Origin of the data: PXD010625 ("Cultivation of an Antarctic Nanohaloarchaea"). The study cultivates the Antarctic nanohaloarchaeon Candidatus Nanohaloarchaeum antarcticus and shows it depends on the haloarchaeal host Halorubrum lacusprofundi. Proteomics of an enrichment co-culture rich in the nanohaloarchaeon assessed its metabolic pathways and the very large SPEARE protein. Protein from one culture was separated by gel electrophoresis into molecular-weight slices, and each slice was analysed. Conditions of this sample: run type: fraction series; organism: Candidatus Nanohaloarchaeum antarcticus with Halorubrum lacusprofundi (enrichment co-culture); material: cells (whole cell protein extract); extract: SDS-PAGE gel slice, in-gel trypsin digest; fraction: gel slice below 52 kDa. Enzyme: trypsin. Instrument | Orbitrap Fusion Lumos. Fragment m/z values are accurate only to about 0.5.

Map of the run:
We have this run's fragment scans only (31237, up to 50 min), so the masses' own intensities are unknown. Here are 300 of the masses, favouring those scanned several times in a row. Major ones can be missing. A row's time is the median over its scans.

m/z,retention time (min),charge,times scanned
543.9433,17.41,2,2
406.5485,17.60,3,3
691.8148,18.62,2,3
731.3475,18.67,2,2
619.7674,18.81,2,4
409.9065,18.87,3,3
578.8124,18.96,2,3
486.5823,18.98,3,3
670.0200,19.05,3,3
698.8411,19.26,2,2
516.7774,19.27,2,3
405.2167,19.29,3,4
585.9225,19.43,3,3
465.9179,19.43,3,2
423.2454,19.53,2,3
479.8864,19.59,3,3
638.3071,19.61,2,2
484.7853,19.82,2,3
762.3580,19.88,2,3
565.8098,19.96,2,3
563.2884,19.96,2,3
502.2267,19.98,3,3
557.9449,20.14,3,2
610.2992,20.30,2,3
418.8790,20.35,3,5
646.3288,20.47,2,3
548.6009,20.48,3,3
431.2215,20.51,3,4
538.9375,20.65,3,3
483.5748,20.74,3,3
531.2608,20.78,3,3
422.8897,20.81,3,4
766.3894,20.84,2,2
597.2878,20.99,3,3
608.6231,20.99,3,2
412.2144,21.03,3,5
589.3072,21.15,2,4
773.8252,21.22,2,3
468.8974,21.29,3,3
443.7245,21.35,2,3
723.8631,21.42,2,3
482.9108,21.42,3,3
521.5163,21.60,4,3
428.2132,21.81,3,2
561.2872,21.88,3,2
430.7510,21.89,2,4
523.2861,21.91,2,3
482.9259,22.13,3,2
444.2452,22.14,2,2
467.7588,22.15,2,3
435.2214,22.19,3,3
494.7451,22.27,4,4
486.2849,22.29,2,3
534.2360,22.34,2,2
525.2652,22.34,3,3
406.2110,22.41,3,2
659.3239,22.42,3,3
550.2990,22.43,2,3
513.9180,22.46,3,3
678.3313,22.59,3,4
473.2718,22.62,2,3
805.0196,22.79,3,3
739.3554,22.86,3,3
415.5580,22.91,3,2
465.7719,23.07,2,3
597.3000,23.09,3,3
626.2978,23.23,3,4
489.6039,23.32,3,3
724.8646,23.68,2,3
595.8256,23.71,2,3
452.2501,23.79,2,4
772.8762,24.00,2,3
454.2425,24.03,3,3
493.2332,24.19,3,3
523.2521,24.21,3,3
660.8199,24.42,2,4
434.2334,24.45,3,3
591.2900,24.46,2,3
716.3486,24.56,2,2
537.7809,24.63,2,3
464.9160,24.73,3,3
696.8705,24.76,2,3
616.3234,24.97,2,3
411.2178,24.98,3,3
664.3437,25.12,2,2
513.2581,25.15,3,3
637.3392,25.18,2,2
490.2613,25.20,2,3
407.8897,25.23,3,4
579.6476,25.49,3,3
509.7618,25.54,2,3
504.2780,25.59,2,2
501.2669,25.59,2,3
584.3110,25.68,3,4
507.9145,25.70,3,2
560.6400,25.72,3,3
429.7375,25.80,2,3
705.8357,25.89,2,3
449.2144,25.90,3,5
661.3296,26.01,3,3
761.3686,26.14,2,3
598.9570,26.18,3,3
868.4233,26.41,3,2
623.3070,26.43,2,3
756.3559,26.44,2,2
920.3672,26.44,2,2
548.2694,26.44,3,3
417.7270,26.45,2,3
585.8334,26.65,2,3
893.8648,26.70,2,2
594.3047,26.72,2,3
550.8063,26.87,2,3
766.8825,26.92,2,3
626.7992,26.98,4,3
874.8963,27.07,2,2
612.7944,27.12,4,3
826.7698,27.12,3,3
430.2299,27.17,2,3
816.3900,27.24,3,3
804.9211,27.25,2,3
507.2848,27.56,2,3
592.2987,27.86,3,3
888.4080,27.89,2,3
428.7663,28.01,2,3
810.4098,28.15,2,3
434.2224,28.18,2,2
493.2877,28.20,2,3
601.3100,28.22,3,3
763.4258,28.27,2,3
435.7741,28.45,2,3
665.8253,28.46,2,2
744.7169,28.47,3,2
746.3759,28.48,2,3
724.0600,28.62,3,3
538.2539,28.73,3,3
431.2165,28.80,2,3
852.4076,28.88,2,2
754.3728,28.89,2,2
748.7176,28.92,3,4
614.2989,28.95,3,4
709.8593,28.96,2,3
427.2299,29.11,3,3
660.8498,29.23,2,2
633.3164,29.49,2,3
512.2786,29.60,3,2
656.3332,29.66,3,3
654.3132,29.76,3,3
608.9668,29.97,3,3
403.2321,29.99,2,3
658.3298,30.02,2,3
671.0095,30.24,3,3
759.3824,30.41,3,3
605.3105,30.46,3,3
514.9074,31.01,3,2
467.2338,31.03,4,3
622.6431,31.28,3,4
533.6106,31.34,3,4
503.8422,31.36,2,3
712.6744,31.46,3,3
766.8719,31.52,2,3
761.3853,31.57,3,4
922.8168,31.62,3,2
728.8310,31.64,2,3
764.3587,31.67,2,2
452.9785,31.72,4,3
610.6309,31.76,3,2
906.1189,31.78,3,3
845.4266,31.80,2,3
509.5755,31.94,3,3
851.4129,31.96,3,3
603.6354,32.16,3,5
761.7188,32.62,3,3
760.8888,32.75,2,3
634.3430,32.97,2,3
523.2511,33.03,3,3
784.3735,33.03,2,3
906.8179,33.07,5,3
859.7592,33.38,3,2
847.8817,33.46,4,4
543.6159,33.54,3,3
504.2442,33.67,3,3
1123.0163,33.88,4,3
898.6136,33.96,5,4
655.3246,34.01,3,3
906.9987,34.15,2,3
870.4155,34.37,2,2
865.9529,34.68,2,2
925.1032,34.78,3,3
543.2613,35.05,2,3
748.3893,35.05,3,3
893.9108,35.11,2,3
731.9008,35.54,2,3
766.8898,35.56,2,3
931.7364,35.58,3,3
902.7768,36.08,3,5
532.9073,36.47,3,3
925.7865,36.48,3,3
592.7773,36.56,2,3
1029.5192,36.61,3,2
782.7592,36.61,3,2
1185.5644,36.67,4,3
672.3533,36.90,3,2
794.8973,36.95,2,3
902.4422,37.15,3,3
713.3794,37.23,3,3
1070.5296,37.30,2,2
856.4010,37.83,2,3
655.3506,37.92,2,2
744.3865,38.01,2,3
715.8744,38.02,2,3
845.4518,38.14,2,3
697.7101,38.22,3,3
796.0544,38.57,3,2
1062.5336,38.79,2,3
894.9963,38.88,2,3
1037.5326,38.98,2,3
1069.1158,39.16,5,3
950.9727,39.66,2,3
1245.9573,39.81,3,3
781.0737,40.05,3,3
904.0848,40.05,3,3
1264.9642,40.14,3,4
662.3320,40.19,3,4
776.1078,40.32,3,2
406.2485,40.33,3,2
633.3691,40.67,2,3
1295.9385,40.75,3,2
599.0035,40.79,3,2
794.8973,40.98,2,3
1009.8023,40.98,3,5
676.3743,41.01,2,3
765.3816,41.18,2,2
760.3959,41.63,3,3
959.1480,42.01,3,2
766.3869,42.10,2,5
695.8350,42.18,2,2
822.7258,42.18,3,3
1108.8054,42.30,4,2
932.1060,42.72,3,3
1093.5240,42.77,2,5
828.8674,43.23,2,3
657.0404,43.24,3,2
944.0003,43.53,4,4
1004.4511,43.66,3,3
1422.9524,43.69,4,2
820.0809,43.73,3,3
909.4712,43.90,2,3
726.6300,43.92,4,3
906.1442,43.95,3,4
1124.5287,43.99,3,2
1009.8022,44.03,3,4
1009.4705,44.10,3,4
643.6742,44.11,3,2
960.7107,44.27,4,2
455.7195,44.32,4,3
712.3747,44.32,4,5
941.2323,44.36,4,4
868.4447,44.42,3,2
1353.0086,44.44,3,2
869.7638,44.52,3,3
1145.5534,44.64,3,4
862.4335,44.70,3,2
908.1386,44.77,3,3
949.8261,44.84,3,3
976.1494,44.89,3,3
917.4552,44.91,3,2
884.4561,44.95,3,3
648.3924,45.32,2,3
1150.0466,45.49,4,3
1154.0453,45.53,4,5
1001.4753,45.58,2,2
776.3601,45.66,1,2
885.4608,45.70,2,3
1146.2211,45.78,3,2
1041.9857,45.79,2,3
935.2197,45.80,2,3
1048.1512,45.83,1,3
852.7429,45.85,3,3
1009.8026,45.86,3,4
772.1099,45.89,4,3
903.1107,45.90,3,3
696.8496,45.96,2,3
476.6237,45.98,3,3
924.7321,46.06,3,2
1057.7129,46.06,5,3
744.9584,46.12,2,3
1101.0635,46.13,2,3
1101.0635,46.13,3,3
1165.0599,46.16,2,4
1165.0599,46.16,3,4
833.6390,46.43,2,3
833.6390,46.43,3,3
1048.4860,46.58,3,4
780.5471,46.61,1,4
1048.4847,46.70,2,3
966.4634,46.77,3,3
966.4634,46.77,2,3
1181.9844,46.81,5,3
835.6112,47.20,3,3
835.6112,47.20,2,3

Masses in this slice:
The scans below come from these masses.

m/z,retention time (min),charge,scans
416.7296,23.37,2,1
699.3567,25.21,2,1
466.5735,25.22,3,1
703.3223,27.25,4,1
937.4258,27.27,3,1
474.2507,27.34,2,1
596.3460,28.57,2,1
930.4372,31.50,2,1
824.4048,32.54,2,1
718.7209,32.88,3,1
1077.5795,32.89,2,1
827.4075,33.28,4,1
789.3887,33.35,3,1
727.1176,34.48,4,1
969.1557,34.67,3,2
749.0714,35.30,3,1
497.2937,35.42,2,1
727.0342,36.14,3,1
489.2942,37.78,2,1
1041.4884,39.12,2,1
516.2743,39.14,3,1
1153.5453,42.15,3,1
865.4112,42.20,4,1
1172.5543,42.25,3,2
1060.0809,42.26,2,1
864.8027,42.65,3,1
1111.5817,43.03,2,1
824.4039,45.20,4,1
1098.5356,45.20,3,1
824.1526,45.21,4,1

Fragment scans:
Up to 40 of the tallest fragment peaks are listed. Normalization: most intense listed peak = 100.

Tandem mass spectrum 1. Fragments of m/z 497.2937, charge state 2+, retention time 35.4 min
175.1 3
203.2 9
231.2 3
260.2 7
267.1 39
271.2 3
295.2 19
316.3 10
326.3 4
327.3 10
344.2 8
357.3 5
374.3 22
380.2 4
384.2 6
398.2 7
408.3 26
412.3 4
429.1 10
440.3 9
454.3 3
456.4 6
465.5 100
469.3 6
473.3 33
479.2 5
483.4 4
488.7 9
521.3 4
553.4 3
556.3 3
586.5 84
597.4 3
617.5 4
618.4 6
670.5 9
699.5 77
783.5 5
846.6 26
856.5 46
Ions assigned:
260.2  y2 +LK
374.3  y3 +N
473.3  y4 +V
586.5  y5 +L
699.5  y6 +I
846.6  y7 +F
295.2  b2 +M[+15.9949]F
408.3  b3 +I
521.3  b4 +L
357.3  y3-NH3
456.4  y4-NH3
267.1  a2
380.2  a3
488.7  prec-H2O^2+
Candidate: M[+15.9949]FILVNLK
Chance of being right: 99%

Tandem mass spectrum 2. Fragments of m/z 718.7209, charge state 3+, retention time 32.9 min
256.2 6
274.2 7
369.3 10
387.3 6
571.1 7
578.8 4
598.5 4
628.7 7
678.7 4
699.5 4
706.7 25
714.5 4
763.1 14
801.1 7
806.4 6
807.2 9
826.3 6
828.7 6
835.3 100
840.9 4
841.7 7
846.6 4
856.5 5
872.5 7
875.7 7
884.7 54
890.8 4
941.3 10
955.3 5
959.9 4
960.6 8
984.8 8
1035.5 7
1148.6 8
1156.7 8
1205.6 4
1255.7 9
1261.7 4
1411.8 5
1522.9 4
Ions assigned:
856.5  y9
1156.7  y12 +GSR
578.8  y12^2+
1255.7  y13 +V
628.7  y13^2+
1411.8  y15 +GV
706.7  y15^2+
763.1  y16^2+ +I
806.4  y17^2+ +S
835.3  y18^2+ +G
884.7  y19^2+ +V
941.3  y20^2+ +L
984.8  y21^2+ +S
274.2  b3 +DAS
387.3  b4 +L
875.7  y19-H2O^2+
256.2  b3-H2O
369.3  b4-H2O
Candidate: DASLVGSIGVVGSRPNAAGLADK
Chance of being right: 99%

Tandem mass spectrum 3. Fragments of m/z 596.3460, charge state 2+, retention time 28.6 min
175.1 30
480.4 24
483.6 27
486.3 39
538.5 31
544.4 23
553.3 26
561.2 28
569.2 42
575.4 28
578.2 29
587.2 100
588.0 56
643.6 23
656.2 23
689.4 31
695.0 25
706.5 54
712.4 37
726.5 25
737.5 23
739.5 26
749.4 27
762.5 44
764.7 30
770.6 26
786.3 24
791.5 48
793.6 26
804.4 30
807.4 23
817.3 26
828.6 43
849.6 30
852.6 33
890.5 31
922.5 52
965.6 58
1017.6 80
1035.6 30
Ions assigned:
175.1  y1 +R
486.3  y4 +PVD
712.4  y6 +PE
922.5  y8 +PI
1035.6  y9 +I
480.4  b4
706.5  b6 +PE
1017.6  b9 +PVD
807.4  y7-H2O
689.4  b6-NH3
587.2  prec-H2O^2+
Candidate: RIPIPEPVDR
Chance of being right: 90%

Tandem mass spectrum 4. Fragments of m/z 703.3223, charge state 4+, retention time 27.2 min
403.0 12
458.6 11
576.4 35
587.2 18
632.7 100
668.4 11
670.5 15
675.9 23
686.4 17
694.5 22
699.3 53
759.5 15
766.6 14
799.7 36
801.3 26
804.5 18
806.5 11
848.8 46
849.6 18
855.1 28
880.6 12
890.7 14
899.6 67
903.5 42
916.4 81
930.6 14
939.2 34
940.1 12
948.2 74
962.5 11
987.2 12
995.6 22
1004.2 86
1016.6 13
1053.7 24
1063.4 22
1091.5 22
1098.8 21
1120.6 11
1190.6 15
Ions assigned:
576.4  y4
804.5  y6 +VE
403.0  y6^2+
799.7  y12^2+
848.8  y13^2+ +V
899.6  y14^2+ +T
948.2  y15^2+ +P
632.7  y15^3+
1063.4  y17^2+ +DD
1098.8  y18^2+ +A
686.4  b7
801.3  b8 +D
916.4  b9 +D
1004.2  b18^2+
1053.7  b19^2+ +V
890.7  y14-H2O^2+
1190.6  y20-H2O^2+
668.4  b7-H2O
930.6  b17-H2O^2+
939.2  b17^2+ or y15-H2O^2+
699.3  prec-H2O^4+
Candidate: FGAHTTADDPTVYRDDDEVESWKR
Chance of being right: 99%

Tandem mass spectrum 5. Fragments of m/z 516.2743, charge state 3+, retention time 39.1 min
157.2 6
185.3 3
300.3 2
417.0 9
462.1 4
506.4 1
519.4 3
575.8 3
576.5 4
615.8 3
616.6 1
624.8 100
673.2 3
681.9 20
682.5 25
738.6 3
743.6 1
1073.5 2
Ions assigned:
506.4  y4
462.1  y7^2+ +RME
519.4  y8^2+ +D
575.8  y9^2+ +L
624.8  y10^2+ +P
417.0  y10^3+
681.9  y11^2+ +D
738.6  y12^2+ +L
185.3  b2 +AL
300.3  b3 +D
673.2  y11-H2O^2+
Candidate: ALDPLDRMEAFLR
Chance of being right: 99%

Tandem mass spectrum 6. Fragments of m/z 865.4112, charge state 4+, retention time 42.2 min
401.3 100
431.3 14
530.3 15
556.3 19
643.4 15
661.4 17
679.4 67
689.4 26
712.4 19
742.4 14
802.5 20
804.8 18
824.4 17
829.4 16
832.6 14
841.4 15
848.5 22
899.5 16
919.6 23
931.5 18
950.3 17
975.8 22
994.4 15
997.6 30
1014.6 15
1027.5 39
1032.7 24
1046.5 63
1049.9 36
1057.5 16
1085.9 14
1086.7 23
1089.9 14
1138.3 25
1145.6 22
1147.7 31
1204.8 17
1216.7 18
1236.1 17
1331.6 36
Ions assigned:
431.3  y5
689.4  y7 +EE
802.5  y8 +I
931.5  y9 +E
1046.5  y10 +D
1145.6  y11 +V
1216.7  y12 +A
1331.6  y13 +D
661.4  b6
1057.5  b10
530.3  b5-H2O
643.4  b6-H2O
Candidate: FGETIIPAIDEADSLDPDEVDAVDEIEEVGGAK
Chance of being right: 90%

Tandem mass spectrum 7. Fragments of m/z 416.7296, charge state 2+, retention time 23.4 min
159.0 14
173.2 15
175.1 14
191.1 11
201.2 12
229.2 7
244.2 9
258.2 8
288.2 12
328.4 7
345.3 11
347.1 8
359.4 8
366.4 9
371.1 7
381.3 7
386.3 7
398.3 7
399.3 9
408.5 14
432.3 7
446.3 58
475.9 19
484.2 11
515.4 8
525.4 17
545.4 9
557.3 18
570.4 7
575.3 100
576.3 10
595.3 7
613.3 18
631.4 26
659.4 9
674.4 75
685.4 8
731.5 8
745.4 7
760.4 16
Ions assigned:
175.1  y1 +R
288.2  y2 +L
359.4  y3 +A
446.3  y4 +S
575.3  y5 +E
258.2  b2 +EK
545.4  b5 +ESA
557.3  y5-H2O
685.4  y6-H2O
576.3  y5 13C
Candidate: EKESALR
Chance of being right: 60%
Next best: EKESIAR [20%]; another sequence or form [20%]
The evidence is split between these peptides.

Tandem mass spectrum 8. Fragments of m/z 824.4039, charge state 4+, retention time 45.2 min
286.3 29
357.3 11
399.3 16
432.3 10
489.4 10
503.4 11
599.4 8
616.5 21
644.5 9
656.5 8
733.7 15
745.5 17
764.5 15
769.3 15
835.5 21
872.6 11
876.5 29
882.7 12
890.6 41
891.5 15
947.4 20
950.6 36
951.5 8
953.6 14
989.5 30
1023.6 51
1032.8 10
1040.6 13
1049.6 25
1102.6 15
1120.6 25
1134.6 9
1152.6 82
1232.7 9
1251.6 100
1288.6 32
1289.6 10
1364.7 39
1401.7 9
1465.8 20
Ions assigned:
489.4  y4
764.5  y6 +FK
835.5  y7 +A
950.6  y8 +D
1049.6  y9 +V
1120.6  y10 +A
1364.7  y12 +DE
1465.8  y13 +T
733.7  y13^2+
890.6  y16^2+ +ENA
947.4  y17^2+ +I
1152.6  y21^2+
989.5  b9
1102.6  b10 +L
616.5  b11^2+ +E
1288.6  b12 +G
1401.7  b13 +I
357.3  y3-NH3
599.4  y5-H2O
1232.7  y11-NH3
769.3  y21^3+ or y14^2+
951.5  y8 13C
1289.6  b12 13C
Candidate: DTESEAKEVLEGIIENATDEAVDAFKDQVK isolated at M+1
Chance of being right: 95%

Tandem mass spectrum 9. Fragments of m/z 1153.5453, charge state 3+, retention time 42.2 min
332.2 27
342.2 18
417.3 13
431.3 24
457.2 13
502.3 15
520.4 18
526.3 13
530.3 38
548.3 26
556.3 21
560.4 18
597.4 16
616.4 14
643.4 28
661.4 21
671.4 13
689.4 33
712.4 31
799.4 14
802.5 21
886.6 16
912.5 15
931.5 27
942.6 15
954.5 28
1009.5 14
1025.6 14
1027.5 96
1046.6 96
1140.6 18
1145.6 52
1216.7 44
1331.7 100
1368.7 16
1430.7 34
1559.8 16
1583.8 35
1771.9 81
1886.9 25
Same neutral mass as scan 6, in a different charge state and at about the same time. The peaks in common include that scan's y5, y7, y8, y9, y10, y11, y12 and y13.
Ions assigned:
332.2  y4
431.3  y5 +V
560.4  y6 +E
689.4  y7 +E
802.5  y8 +I
931.5  y9 +E
1046.6  y10 +D
1145.6  y11 +V
1216.7  y12 +A
1331.7  y13 +D
1430.7  y14 +V
1559.8  y15 +E
1771.9  y17 +PD
886.6  y17^2+
1886.9  y18 +D
548.3  b5
661.4  b6 +I
942.6  b9 +PAI
671.4  y7-H2O
417.3  b4-H2O
530.3  b5-H2O
643.4  b6-H2O
1583.8  b30-H2O^2+
520.4  a5
Candidate: FGETIIPAIDEADSLDPDEVDAVDEIEEVGGAK
Chance of being right: 99%

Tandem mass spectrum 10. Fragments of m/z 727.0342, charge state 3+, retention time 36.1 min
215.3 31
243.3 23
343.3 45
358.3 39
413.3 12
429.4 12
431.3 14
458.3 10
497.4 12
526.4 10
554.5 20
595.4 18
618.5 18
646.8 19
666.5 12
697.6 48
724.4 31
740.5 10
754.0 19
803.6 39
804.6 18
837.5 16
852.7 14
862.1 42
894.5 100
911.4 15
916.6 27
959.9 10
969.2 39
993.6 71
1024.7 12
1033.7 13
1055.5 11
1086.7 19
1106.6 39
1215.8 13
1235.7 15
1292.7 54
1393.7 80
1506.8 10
Ions assigned:
343.3  y3 +PAR
458.3  y4 +D
595.4  y5 +H
724.4  y6 +E
837.5  y7 +I
894.5  y8 +G
993.6  y9 +V
1106.6  y10 +I
1235.7  y11 +E
618.5  y11^2+
1292.7  y12 +G
1393.7  y13 +T
697.6  y13^2+
1506.8  y14 +I
754.0  y14^2+
862.1  y16^2+ +DT
911.4  y17^2+ +V
969.2  y18^2+ +D
1033.7  y19^2+ +E
243.3  b2 +LE
358.3  b3 +D
1024.7  y19-H2O^2+
1055.5  b10-H2O
852.7  b16-H2O^2+
215.3  a2
916.6  a9
646.8  y12^2+ or y18^3+
Candidate: LEDVDTITGEIVGIEHDPAR
Chance of being right: 99%

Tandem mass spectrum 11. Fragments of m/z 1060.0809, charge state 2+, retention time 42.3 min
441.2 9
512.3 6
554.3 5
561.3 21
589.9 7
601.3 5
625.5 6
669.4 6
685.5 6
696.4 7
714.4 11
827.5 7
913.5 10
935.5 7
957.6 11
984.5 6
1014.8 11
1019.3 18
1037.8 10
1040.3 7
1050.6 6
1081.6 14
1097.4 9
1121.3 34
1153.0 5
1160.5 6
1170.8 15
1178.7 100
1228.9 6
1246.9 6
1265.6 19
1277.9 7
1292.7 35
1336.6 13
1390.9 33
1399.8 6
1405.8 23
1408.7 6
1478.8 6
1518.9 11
Ions assigned:
913.5  y8
984.5  y9 +A
1081.6  y10 +P
1178.7  y11 +P
589.9  y11^2+
1292.7  y12 +N
1405.8  y13 +L
1518.9  y14 +L
601.3  b6
714.4  b7 +L
827.5  b8 +L
1160.5  y11-H2O
696.4  b7-H2O
Candidate: GPFDALLLNPPAPQTADLLR
Chance of being right: 90%

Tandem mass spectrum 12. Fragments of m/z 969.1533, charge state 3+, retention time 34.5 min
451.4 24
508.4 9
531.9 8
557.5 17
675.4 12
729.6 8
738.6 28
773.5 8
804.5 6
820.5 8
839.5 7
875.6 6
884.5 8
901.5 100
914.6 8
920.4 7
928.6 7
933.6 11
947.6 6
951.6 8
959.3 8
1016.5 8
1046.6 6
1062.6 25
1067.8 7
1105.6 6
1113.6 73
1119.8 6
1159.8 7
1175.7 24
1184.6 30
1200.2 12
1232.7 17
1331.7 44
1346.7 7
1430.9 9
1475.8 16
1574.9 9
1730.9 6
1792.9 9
Ions assigned:
675.4  y6
804.5  y7 +E
901.5  y8 +P
451.4  y8^2+
1016.5  y9 +D
1113.6  y10 +P
557.5  y10^2+
1184.6  y11 +A
1331.7  y12 +F
1430.9  y13 +V
1730.9  y16 +GNE
508.4  b4
820.5  b7 +PSQ
933.6  b8 +I
1062.6  b9 +E
531.9  b9^2+
1175.7  b10 +I
1232.7  b11 +G
1346.7  b12 +N
1475.8  b13 +E
738.6  b13^2+
1574.9  b14 +V
1792.9  b16 +FA
884.5  y8-NH3
729.6  b13-H2O^2+
Candidate: WAIHPSQIEIGNEVFAPDPETAERAK
Chance of being right: 99%

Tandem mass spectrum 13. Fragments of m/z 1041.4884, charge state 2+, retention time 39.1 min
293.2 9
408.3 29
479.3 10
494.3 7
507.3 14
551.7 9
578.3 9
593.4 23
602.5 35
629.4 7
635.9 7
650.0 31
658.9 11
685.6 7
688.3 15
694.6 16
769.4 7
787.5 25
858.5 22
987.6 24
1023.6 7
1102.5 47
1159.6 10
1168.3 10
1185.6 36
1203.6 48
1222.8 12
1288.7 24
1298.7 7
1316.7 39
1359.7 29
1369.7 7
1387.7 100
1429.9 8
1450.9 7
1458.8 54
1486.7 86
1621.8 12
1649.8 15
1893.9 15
Ions assigned:
688.3  b5
787.5  b6 +V
858.5  b7 +A
987.6  b8 +E
1102.5  b9 +D
551.7  b9^2+
1203.6  b10 +T
602.5  b10^2+
1316.7  b11 +L
658.9  b11^2+
1387.7  b12 +A
694.6  b12^2+
1486.7  b13 +V
1649.8  b14 +Y
1893.9  b16 +ED
578.3  y5-H2O
769.4  b6-H2O
1185.6  b10-H2O
593.4  b10-H2O^2+
1298.7  b11-H2O
650.0  b11-H2O^2+
1369.7  b12-H2O
685.6  b12-H2O^2+
1288.7  a11
1359.7  a12
1458.8  a13
1621.8  a14
Candidate: REWSEVAEDTLAVYEDVA
Chance of being right: 99%

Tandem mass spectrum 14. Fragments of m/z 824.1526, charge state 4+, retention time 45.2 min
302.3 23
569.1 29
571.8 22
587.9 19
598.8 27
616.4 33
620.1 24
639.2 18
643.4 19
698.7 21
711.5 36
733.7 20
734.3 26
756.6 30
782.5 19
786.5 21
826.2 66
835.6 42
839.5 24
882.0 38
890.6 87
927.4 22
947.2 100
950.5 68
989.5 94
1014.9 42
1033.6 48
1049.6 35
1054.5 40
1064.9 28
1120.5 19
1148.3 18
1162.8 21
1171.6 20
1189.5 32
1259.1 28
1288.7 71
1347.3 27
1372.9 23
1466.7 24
Ions assigned:
835.6  y7
950.5  y8 +D
1049.6  y9 +V
1120.5  y10 +A
733.7  y13^2+ +TDE
826.2  y15^2+ +NA
890.6  y16^2+ +E
947.2  y17^2+ +I
989.5  b9
616.4  b11^2+ +LE
1288.7  b12 +G
Candidate: DTESEAKEVLEGIIENATDEAVDAFKDQVK
Chance of being right: 90%

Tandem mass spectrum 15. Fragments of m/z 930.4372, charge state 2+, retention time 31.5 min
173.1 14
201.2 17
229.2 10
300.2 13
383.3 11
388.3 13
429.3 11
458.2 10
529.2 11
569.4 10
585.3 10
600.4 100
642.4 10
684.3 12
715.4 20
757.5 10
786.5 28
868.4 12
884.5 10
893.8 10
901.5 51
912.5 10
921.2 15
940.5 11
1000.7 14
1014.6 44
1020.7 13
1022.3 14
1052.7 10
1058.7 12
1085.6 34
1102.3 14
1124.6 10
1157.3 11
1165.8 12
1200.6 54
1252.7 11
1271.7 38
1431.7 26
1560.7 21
Ions assigned:
388.3  y4
600.4  y6 +PD
715.4  y7 +D
786.5  y8 +A
901.5  y9 +D
1014.6  y10 +L
1085.6  y11 +A
1200.6  y12 +D
1271.7  y13 +A
1431.7  y14 +C[+57.0215]
1560.7  y15 +E
201.2  b2 +SI
300.2  b3 +V
429.3  b4 +E
884.5  y9-NH3
642.4  b6-H2O
757.5  b7-H2O
173.1  a2
Candidate: SIVEC[+57.0215]ADALDADPDAVAK
Chance of being right: 99%

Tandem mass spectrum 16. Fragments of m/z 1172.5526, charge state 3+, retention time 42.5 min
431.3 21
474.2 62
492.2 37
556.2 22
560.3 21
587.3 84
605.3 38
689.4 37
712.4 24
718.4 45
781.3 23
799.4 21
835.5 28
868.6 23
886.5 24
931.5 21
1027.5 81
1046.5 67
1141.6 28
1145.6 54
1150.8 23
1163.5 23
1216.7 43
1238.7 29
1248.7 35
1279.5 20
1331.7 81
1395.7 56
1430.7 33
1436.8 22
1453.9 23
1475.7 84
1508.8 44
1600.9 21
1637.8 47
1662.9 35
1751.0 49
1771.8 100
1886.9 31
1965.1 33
Ions assigned:
431.3  y5
560.3  y6 +E
689.4  y7 +E
931.5  y9 +EI
1046.5  y10 +D
1145.6  y11 +V
1216.7  y12 +A
1331.7  y13 +D
1430.7  y14 +V
1771.8  y17 +PDE
1886.9  y18 +D
492.2  b4
605.3  b5 +I
718.4  b6 +I
886.5  b8 +PA
1150.8  b21^2+
474.2  b4-H2O
587.3  b5-H2O
868.6  b8-H2O
1141.6  b21-H2O^2+
Candidate: [+57.0215]-FGETIIPAIDEADSLDPDEVDAVDEIEEVGGAK
Chance of being right: 35%
Next best: another sequence or form [65%]

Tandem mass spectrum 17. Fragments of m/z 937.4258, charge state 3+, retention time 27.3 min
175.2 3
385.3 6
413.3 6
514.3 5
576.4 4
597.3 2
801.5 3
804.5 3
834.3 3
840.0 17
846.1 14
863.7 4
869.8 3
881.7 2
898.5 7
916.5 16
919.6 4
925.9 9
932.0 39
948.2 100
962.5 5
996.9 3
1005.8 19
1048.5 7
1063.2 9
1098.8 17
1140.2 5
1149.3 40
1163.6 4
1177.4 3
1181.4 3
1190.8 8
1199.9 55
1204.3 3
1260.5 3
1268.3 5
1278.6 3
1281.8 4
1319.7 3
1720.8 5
The same neutral mass as scan 4, at another charge and at about the same time. The peaks in common include that scan's b8, b9, y4, y6, y15^2+, y17^2+ and y18^2+.
Ions assigned:
175.2  y1 +R
576.4  y4 +SWK
804.5  y6 +VE
1048.5  y8 +DE
1163.6  y9 +D
1278.6  y10 +D
948.2  y15^2+
1005.8  y16^2+ +D
1063.2  y17^2+ +D
1098.8  y18^2+ +A
1149.3  y19^2+ +T
1199.9  y20^2+ +T
1268.3  y21^2+ +H
846.1  y21^3+
869.8  y22^3+ +A
413.3  b4
514.3  b5 +T
801.5  b8 +TAD
916.5  b9 +D
1260.5  y10-H2O
1140.2  y19-H2O^2+
1190.8  y20-H2O^2+
597.3  b6-H2O
898.5  b9-H2O
385.3  a4
840.0  y13-H2O^2+ or y21-H2O^3+
Candidate: FGAHTTADDPTVYRDDDEVESWKR
Chance of being right: 99%

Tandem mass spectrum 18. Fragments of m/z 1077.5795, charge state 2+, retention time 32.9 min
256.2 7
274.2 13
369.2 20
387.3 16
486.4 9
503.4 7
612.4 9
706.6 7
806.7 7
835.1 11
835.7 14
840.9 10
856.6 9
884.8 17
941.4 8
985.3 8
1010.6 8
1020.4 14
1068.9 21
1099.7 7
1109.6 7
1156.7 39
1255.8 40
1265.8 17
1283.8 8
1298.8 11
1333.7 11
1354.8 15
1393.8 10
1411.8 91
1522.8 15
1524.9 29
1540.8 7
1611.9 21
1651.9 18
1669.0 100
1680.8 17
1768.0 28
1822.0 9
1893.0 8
Same neutral mass as scan 2, at another charge and at about the same time. Shared peaks include scan 2's y12, y13, y15, y15^2+, y17^2+, y18^2+, y19^2+ and y20^2+.
Ions assigned:
503.4  y5
856.6  y9
1099.7  y11 +SR
1156.7  y12 +G
1255.8  y13 +V
1354.8  y14 +V
1411.8  y15 +G
706.6  y15^2+
1524.9  y16 +I
1611.9  y17 +S
806.7  y17^2+
1669.0  y18 +G
835.1  y18^2+
1768.0  y19 +V
884.8  y19^2+
941.4  y20^2+ +L
1020.4  y22^2+ +AS
274.2  b3 +DAS
387.3  b4 +L
486.4  b5 +V
1298.8  b14
1651.9  b18
1822.0  b20 +GL
1893.0  b21 +A
1393.8  y15-H2O
256.2  b3-H2O
369.2  b4-H2O
612.4  b7-H2O
1068.9  prec-H2O^2+
Candidate: DASLVGSIGVVGSRPNAAGLADK
Chance of being right: 99%

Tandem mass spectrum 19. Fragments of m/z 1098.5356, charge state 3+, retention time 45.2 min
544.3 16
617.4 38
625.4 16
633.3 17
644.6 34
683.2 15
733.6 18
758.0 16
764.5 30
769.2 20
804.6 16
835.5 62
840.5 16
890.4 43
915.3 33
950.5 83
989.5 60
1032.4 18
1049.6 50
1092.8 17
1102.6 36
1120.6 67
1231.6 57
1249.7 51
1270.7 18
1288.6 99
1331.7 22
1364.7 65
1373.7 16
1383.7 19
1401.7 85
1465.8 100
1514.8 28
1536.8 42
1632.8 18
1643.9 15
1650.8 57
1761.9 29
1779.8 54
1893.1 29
Same neutral mass as scan 14, at another charge and at about the same time. The peaks in common include that scan's b9, b12, y7, y8, y9, y10 and y13^2+.
Ions assigned:
617.4  y5
764.5  y6 +F
835.5  y7 +A
950.5  y8 +D
1049.6  y9 +V
1120.6  y10 +A
1249.7  y11 +E
625.4  y11^2+
1364.7  y12 +D
683.2  y12^2+
1465.8  y13 +T
733.6  y13^2+
1536.8  y14 +A
1650.8  y15 +N
1779.8  y16 +E
1893.1  y17 +I
1032.4  y19^2+ +GI
1331.7  y24^2+
633.3  b6
989.5  b9 +KEV
1102.6  b10 +L
1231.6  b11 +E
1288.6  b12 +G
1401.7  b13 +I
1514.8  b14 +I
758.0  b14^2+
1643.9  b15 +E
915.3  b17^2+ +NA
1761.9  y16-H2O
1270.7  b12-H2O
1383.7  b13-H2O
1373.7  a13
769.2  y21^3+ or y14^2+
890.4  b8 or y16^2+
1092.8  prec-H2O^3+
Candidate: DTESEAKEVLEGIIENATDEAVDAFKDQVK
Chance of being right: 99%

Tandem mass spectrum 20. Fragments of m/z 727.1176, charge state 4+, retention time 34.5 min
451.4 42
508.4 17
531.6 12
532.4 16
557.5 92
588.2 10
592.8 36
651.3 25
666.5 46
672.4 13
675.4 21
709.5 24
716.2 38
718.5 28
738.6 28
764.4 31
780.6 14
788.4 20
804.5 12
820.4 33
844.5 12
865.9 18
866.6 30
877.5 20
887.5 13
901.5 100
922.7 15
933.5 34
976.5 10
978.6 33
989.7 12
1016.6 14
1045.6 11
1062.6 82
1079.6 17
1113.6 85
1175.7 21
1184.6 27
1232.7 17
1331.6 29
Same neutral mass as scan 12, in a different charge state and at about the same time. The peaks in common include that scan's y7, y8, y8^2+, y9, y10, y10^2+, y11 and y12.
Ions assigned:
675.4  y6
804.5  y7 +E
901.5  y8 +P
451.4  y8^2+
1016.6  y9 +D
1113.6  y10 +P
557.5  y10^2+
1184.6  y11 +A
592.8  y11^2+
1331.6  y12 +F
666.5  y12^2+
716.2  y13^2+ +V
780.6  y14^2+ +E
865.9  y16^2+ +GN
922.7  y17^2+ +I
508.4  b4
820.4  b7 +PSQ
933.5  b8 +I
1062.6  b9 +E
1175.7  b10 +I
1232.7  b11 +G
738.6  b13^2+ +NE
1045.6  b9-NH3
Candidate: WAIHPSQIEIGNEVFAPDPETAERAK
Chance of being right: 99%

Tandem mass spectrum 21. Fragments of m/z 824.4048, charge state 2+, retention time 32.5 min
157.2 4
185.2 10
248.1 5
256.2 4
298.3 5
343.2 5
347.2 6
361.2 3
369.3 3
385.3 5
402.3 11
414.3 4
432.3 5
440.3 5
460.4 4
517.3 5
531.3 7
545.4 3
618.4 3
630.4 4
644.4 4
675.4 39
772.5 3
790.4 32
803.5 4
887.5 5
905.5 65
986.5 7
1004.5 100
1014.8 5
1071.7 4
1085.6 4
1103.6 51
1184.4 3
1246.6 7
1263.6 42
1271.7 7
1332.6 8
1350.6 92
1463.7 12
Ions assigned: no assignments
Candidate: not identified

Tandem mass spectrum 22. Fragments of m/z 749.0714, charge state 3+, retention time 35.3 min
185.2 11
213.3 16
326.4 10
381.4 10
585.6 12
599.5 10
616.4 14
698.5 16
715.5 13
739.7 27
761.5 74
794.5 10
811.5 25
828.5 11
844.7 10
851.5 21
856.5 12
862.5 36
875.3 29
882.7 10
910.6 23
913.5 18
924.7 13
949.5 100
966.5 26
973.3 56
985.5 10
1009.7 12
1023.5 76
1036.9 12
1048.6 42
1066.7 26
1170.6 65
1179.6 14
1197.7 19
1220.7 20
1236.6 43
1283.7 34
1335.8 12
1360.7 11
Ions assigned:
761.5  y6
381.4  y6^2+
862.5  y7 +T
949.5  y8 +S
1048.6  y9 +V
1179.6  y10 +M
1236.6  y11 +G
1335.8  y12 +V
185.2  b2 +IA
698.5  b7
811.5  b8 +I
910.6  b9 +V
1009.7  b10 +V
1197.7  b12 +GM
599.5  b12^2+
794.5  b8-NH3
1066.7  b11 or y20^2+
Candidate: IAKEQGAIVVGMVSTPFNVER
Chance of being right: 99%

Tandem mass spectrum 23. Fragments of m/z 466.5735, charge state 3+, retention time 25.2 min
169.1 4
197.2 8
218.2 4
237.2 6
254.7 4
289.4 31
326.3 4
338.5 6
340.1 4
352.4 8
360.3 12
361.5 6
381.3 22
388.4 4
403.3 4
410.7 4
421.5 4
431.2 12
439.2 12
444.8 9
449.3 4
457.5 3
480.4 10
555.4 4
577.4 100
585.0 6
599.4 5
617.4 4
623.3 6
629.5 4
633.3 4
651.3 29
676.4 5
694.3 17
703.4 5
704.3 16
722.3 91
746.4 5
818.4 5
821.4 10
Ions assigned:
218.2  y2 +AK
381.3  y3 +Y
480.4  y4 +V
577.4  y5 +P
289.4  y5^2+
676.4  y6 +V
237.2  b2 +VH
439.2  b4 +DS
651.3  b6 +PD
326.3  b6^2+
722.3  b7 +A
821.4  b8 +V
704.3  b7-H2O
617.4  b12-H2O^2+
694.3  a7
Candidate: VHDSPDAVPVYAK
Chance of being right: 99%

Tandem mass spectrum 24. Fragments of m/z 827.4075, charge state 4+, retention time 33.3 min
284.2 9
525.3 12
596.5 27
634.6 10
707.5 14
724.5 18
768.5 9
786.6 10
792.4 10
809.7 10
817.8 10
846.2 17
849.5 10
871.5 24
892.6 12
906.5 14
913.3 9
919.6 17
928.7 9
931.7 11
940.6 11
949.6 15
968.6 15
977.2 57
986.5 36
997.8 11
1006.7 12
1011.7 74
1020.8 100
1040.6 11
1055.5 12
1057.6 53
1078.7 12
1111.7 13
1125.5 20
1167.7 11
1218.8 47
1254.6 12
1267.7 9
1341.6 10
Ions assigned:
284.2  y2 +HK
525.3  y4 +IQ
596.5  y5 +A
724.5  y6 +Q
871.5  y7 +F
986.5  y8 +D
1057.6  y9 +A
1267.7  y11 +PI
634.6  y11^2+
1055.5  y27^3+
786.6  b8
949.6  b9 +Y
846.2  b15^2+
919.6  b16^2+ +F
977.2  b17^2+ +D
1020.8  b18^2+ +S
1125.5  b20^2+ +PI
1218.8  b22^2+ +AD
707.5  y6-NH3
1040.6  y9-NH3
1006.7  y17-H2O^2+
1011.7  b18-H2O^2+
768.5  b8-H2O or b21-H2O^3+
Candidate: AALDEAKSYAQEREQFDSPIADFQAIQHK
Chance of being right: 99%

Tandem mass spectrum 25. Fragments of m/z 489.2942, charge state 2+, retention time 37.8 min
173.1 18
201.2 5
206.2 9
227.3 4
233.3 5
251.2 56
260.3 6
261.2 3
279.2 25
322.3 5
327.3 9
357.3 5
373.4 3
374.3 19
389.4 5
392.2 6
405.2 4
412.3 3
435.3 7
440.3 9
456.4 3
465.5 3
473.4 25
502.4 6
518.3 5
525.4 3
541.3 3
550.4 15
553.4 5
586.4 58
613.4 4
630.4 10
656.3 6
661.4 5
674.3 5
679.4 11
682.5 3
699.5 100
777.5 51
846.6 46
Relative to scan 1, this peptide measures about 16.00 Da lighter. Shared peaks include scan 1's y2, y3, y4, y5, y6 and y7. Moved by the same mass: that scan's b2 to 279.2, b3 to 392.2.
Ions assigned:
260.3  y2 +LK
374.3  y3 +N
473.4  y4 +V
586.4  y5 +L
699.5  y6 +I
846.6  y7 +F
279.2  b2 +MF
392.2  b3 +I
357.3  y3-NH3
456.4  y4-NH3
682.5  y6-NH3
251.2  a2
Candidate: MFILVNLK
Chance of being right: 99%

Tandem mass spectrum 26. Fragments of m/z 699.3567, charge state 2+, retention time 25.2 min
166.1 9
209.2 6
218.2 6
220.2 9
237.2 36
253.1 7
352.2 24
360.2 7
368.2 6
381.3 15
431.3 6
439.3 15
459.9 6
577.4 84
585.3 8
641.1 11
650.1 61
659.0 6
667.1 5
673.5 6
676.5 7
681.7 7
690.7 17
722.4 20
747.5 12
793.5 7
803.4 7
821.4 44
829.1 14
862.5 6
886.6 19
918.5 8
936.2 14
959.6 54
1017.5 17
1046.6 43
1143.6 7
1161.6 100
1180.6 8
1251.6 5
The same neutral mass as scan 23, in a different charge state and at about the same time. Shared peaks include scan 23's b2, b4, b7, b8, y2, y3, y5 and y6.
Ions assigned:
218.2  y2 +AK
381.3  y3 +Y
577.4  y5 +PV
676.5  y6 +V
747.5  y7 +A
862.5  y8 +D
959.6  y9 +P
1046.6  y10 +S
1161.6  y11 +D
650.1  y12^2+ +H
237.2  b2 +VH
352.2  b3 +D
439.3  b4 +S
722.4  b7 +PDA
821.4  b8 +V
918.5  b9 +P
459.9  b9^2+
1017.5  b10 +V
1180.6  b11 +Y
1251.6  b12 +A
1143.6  y11-H2O
641.1  y12-H2O^2+
803.4  b8-H2O
209.2  a2
793.5  a8
690.7  prec-H2O^2+
Candidate: VHDSPDAVPVYAK
Chance of being right: 99%

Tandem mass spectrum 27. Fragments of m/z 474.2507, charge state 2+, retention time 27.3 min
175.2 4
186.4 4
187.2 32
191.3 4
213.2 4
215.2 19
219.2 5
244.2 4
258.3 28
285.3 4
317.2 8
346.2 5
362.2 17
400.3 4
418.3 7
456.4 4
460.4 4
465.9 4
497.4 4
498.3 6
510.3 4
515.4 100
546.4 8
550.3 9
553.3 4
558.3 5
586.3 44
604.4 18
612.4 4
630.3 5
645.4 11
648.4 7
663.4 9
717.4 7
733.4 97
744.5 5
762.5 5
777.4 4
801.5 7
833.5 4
Ions assigned:
175.2  y1 +R
317.2  y3 +AA
418.3  y4 +T
515.4  y5 +P
258.3  y5^2+
586.3  y6 +A
733.4  y7 +F
215.2  b2 +DV
362.2  b3 +F
400.3  y4-H2O
497.4  y5-H2O
498.3  y5-NH3
187.2  a2
Candidate: DVFAPTAAR
Chance of being right: 99%

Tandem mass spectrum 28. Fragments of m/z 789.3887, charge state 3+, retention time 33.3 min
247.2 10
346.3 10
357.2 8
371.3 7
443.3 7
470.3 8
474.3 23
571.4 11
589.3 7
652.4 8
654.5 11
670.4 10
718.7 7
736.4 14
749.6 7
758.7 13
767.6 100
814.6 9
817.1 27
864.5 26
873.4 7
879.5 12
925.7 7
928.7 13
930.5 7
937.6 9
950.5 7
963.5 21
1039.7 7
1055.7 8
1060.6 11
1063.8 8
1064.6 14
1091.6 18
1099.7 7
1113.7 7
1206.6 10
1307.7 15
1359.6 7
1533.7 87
Ions assigned:
474.3  y4
589.3  y5 +D
736.4  y6 +F
864.5  y7 +Q
963.5  y8 +V
1091.6  y9 +K
1206.6  y10 +D
1307.7  y11 +T
654.5  y11^2+
718.7  y12^2+ +E
1533.7  y13 +P
767.6  y13^2+
817.1  y14^2+ +V
873.4  y15^2+ +L
937.6  y16^2+ +Q
930.5  b8
571.4  y5-H2O
928.7  y16-H2O^2+
247.2  b2-H2O
346.3  b3-H2O
Candidate: YTVEQLVPETDKVQFDSPDR
Chance of being right: 99%

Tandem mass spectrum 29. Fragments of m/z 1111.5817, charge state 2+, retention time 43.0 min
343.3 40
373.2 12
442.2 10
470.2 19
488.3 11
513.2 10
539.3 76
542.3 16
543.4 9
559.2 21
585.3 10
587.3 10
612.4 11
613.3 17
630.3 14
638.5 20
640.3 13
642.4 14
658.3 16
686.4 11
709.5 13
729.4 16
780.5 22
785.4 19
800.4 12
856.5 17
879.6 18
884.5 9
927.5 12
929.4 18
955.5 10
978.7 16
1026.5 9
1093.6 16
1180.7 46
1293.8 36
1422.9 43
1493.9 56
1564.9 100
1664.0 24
Ions assigned:
343.3  y3 +PVK
442.2  y4 +V
539.3  y5 +P
638.5  y6 +V
709.5  y7 +A
780.5  y8 +A
879.6  y9 +V
978.7  y10 +V
1093.6  y11 +D
1180.7  y12 +S
1293.8  y13 +I
1422.9  y14 +E
1493.9  y15 +A
1564.9  y16 +A
1664.0  y17 +V
373.2  b4
488.3  b5 +D
559.2  b6 +A
658.3  b7 +V
729.4  b8 +A
800.4  b9 +A
929.4  b10 +E
470.2  b5-H2O
640.3  b7-H2O
630.3  a7
Candidate: AGEDDAVAAEISDVVAAVPVPVK
Chance of being right: 99%

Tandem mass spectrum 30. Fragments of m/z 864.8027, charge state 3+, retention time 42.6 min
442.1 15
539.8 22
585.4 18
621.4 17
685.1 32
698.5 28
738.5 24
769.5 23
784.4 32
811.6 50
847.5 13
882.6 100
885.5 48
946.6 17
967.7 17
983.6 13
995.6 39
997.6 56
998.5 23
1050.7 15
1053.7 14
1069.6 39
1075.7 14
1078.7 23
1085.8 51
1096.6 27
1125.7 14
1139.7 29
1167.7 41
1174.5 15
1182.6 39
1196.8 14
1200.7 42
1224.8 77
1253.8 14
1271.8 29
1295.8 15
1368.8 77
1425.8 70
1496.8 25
Ions assigned:
738.5  y6
885.5  y7 +F
1200.7  y10 +DSL
1271.8  y11 +A
1368.8  y12 +P
685.1  y12^2+
1425.8  y13 +G
1496.8  y14 +A
585.4  b5
698.5  b6 +L
811.6  b7 +I
882.6  b8 +A
442.1  b8^2+
995.6  b9 +L
1096.6  b10 +T
1167.7  b11 +A
1224.8  b12 +G
1182.6  y10-H2O
1078.7  b10-H2O
967.7  a9
1139.7  a11
1085.8  b21^2+ or y9
Candidate: LAREDLIALTAGPADSLFSLDYLK
Chance of being right: 99%

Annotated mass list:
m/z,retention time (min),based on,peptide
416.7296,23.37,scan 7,EKESALR (uncertain)
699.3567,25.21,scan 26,VHDSPDAVPVYAK
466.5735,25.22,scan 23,VHDSPDAVPVYAK
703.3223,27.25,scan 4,FGAHTTADDPTVYRDDDEVESWKR
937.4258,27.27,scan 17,FGAHTTADDPTVYRDDDEVESWKR
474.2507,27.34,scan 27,DVFAPTAAR
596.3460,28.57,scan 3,RIPIPEPVDR
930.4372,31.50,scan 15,SIVEC[+57.0215]ADALDADPDAVAK
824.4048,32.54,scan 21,not assigned
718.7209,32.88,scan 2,DASLVGSIGVVGSRPNAAGLADK
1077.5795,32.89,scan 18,DASLVGSIGVVGSRPNAAGLADK
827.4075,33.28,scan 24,AALDEAKSYAQEREQFDSPIADFQAIQHK
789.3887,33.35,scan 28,YTVEQLVPETDKVQFDSPDR
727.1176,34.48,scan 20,WAIHPSQIEIGNEVFAPDPETAERAK
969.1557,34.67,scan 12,WAIHPSQIEIGNEVFAPDPETAERAK
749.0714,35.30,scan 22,IAKEQGAIVVGMVSTPFNVER
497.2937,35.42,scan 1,M[+15.9949]FILVNLK
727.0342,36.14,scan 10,LEDVDTITGEIVGIEHDPAR
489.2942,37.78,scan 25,MFILVNLK
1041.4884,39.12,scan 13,REWSEVAEDTLAVYEDVA
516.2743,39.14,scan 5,ALDPLDRMEAFLR
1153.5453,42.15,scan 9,FGETIIPAIDEADSLDPDEVDAVDEIEEVGGAK
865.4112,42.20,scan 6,FGETIIPAIDEADSLDPDEVDAVDEIEEVGGAK
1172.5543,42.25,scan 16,[+57.0215]-FGETIIPAIDEADSLDPDEVDAVDEIEEVGGAK (only a guess)
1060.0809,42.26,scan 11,GPFDALLLNPPAPQTADLLR
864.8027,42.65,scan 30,LAREDLIALTAGPADSLFSLDYLK
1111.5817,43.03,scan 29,AGEDDAVAAEISDVVAAVPVPVK
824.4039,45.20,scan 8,DTESEAKEVLEGIIENATDEAVDAFKDQVK isolated at M+1
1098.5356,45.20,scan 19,DTESEAKEVLEGIIENATDEAVDAFKDQVK
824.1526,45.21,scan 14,DTESEAKEVLEGIIENATDEAVDAFKDQVK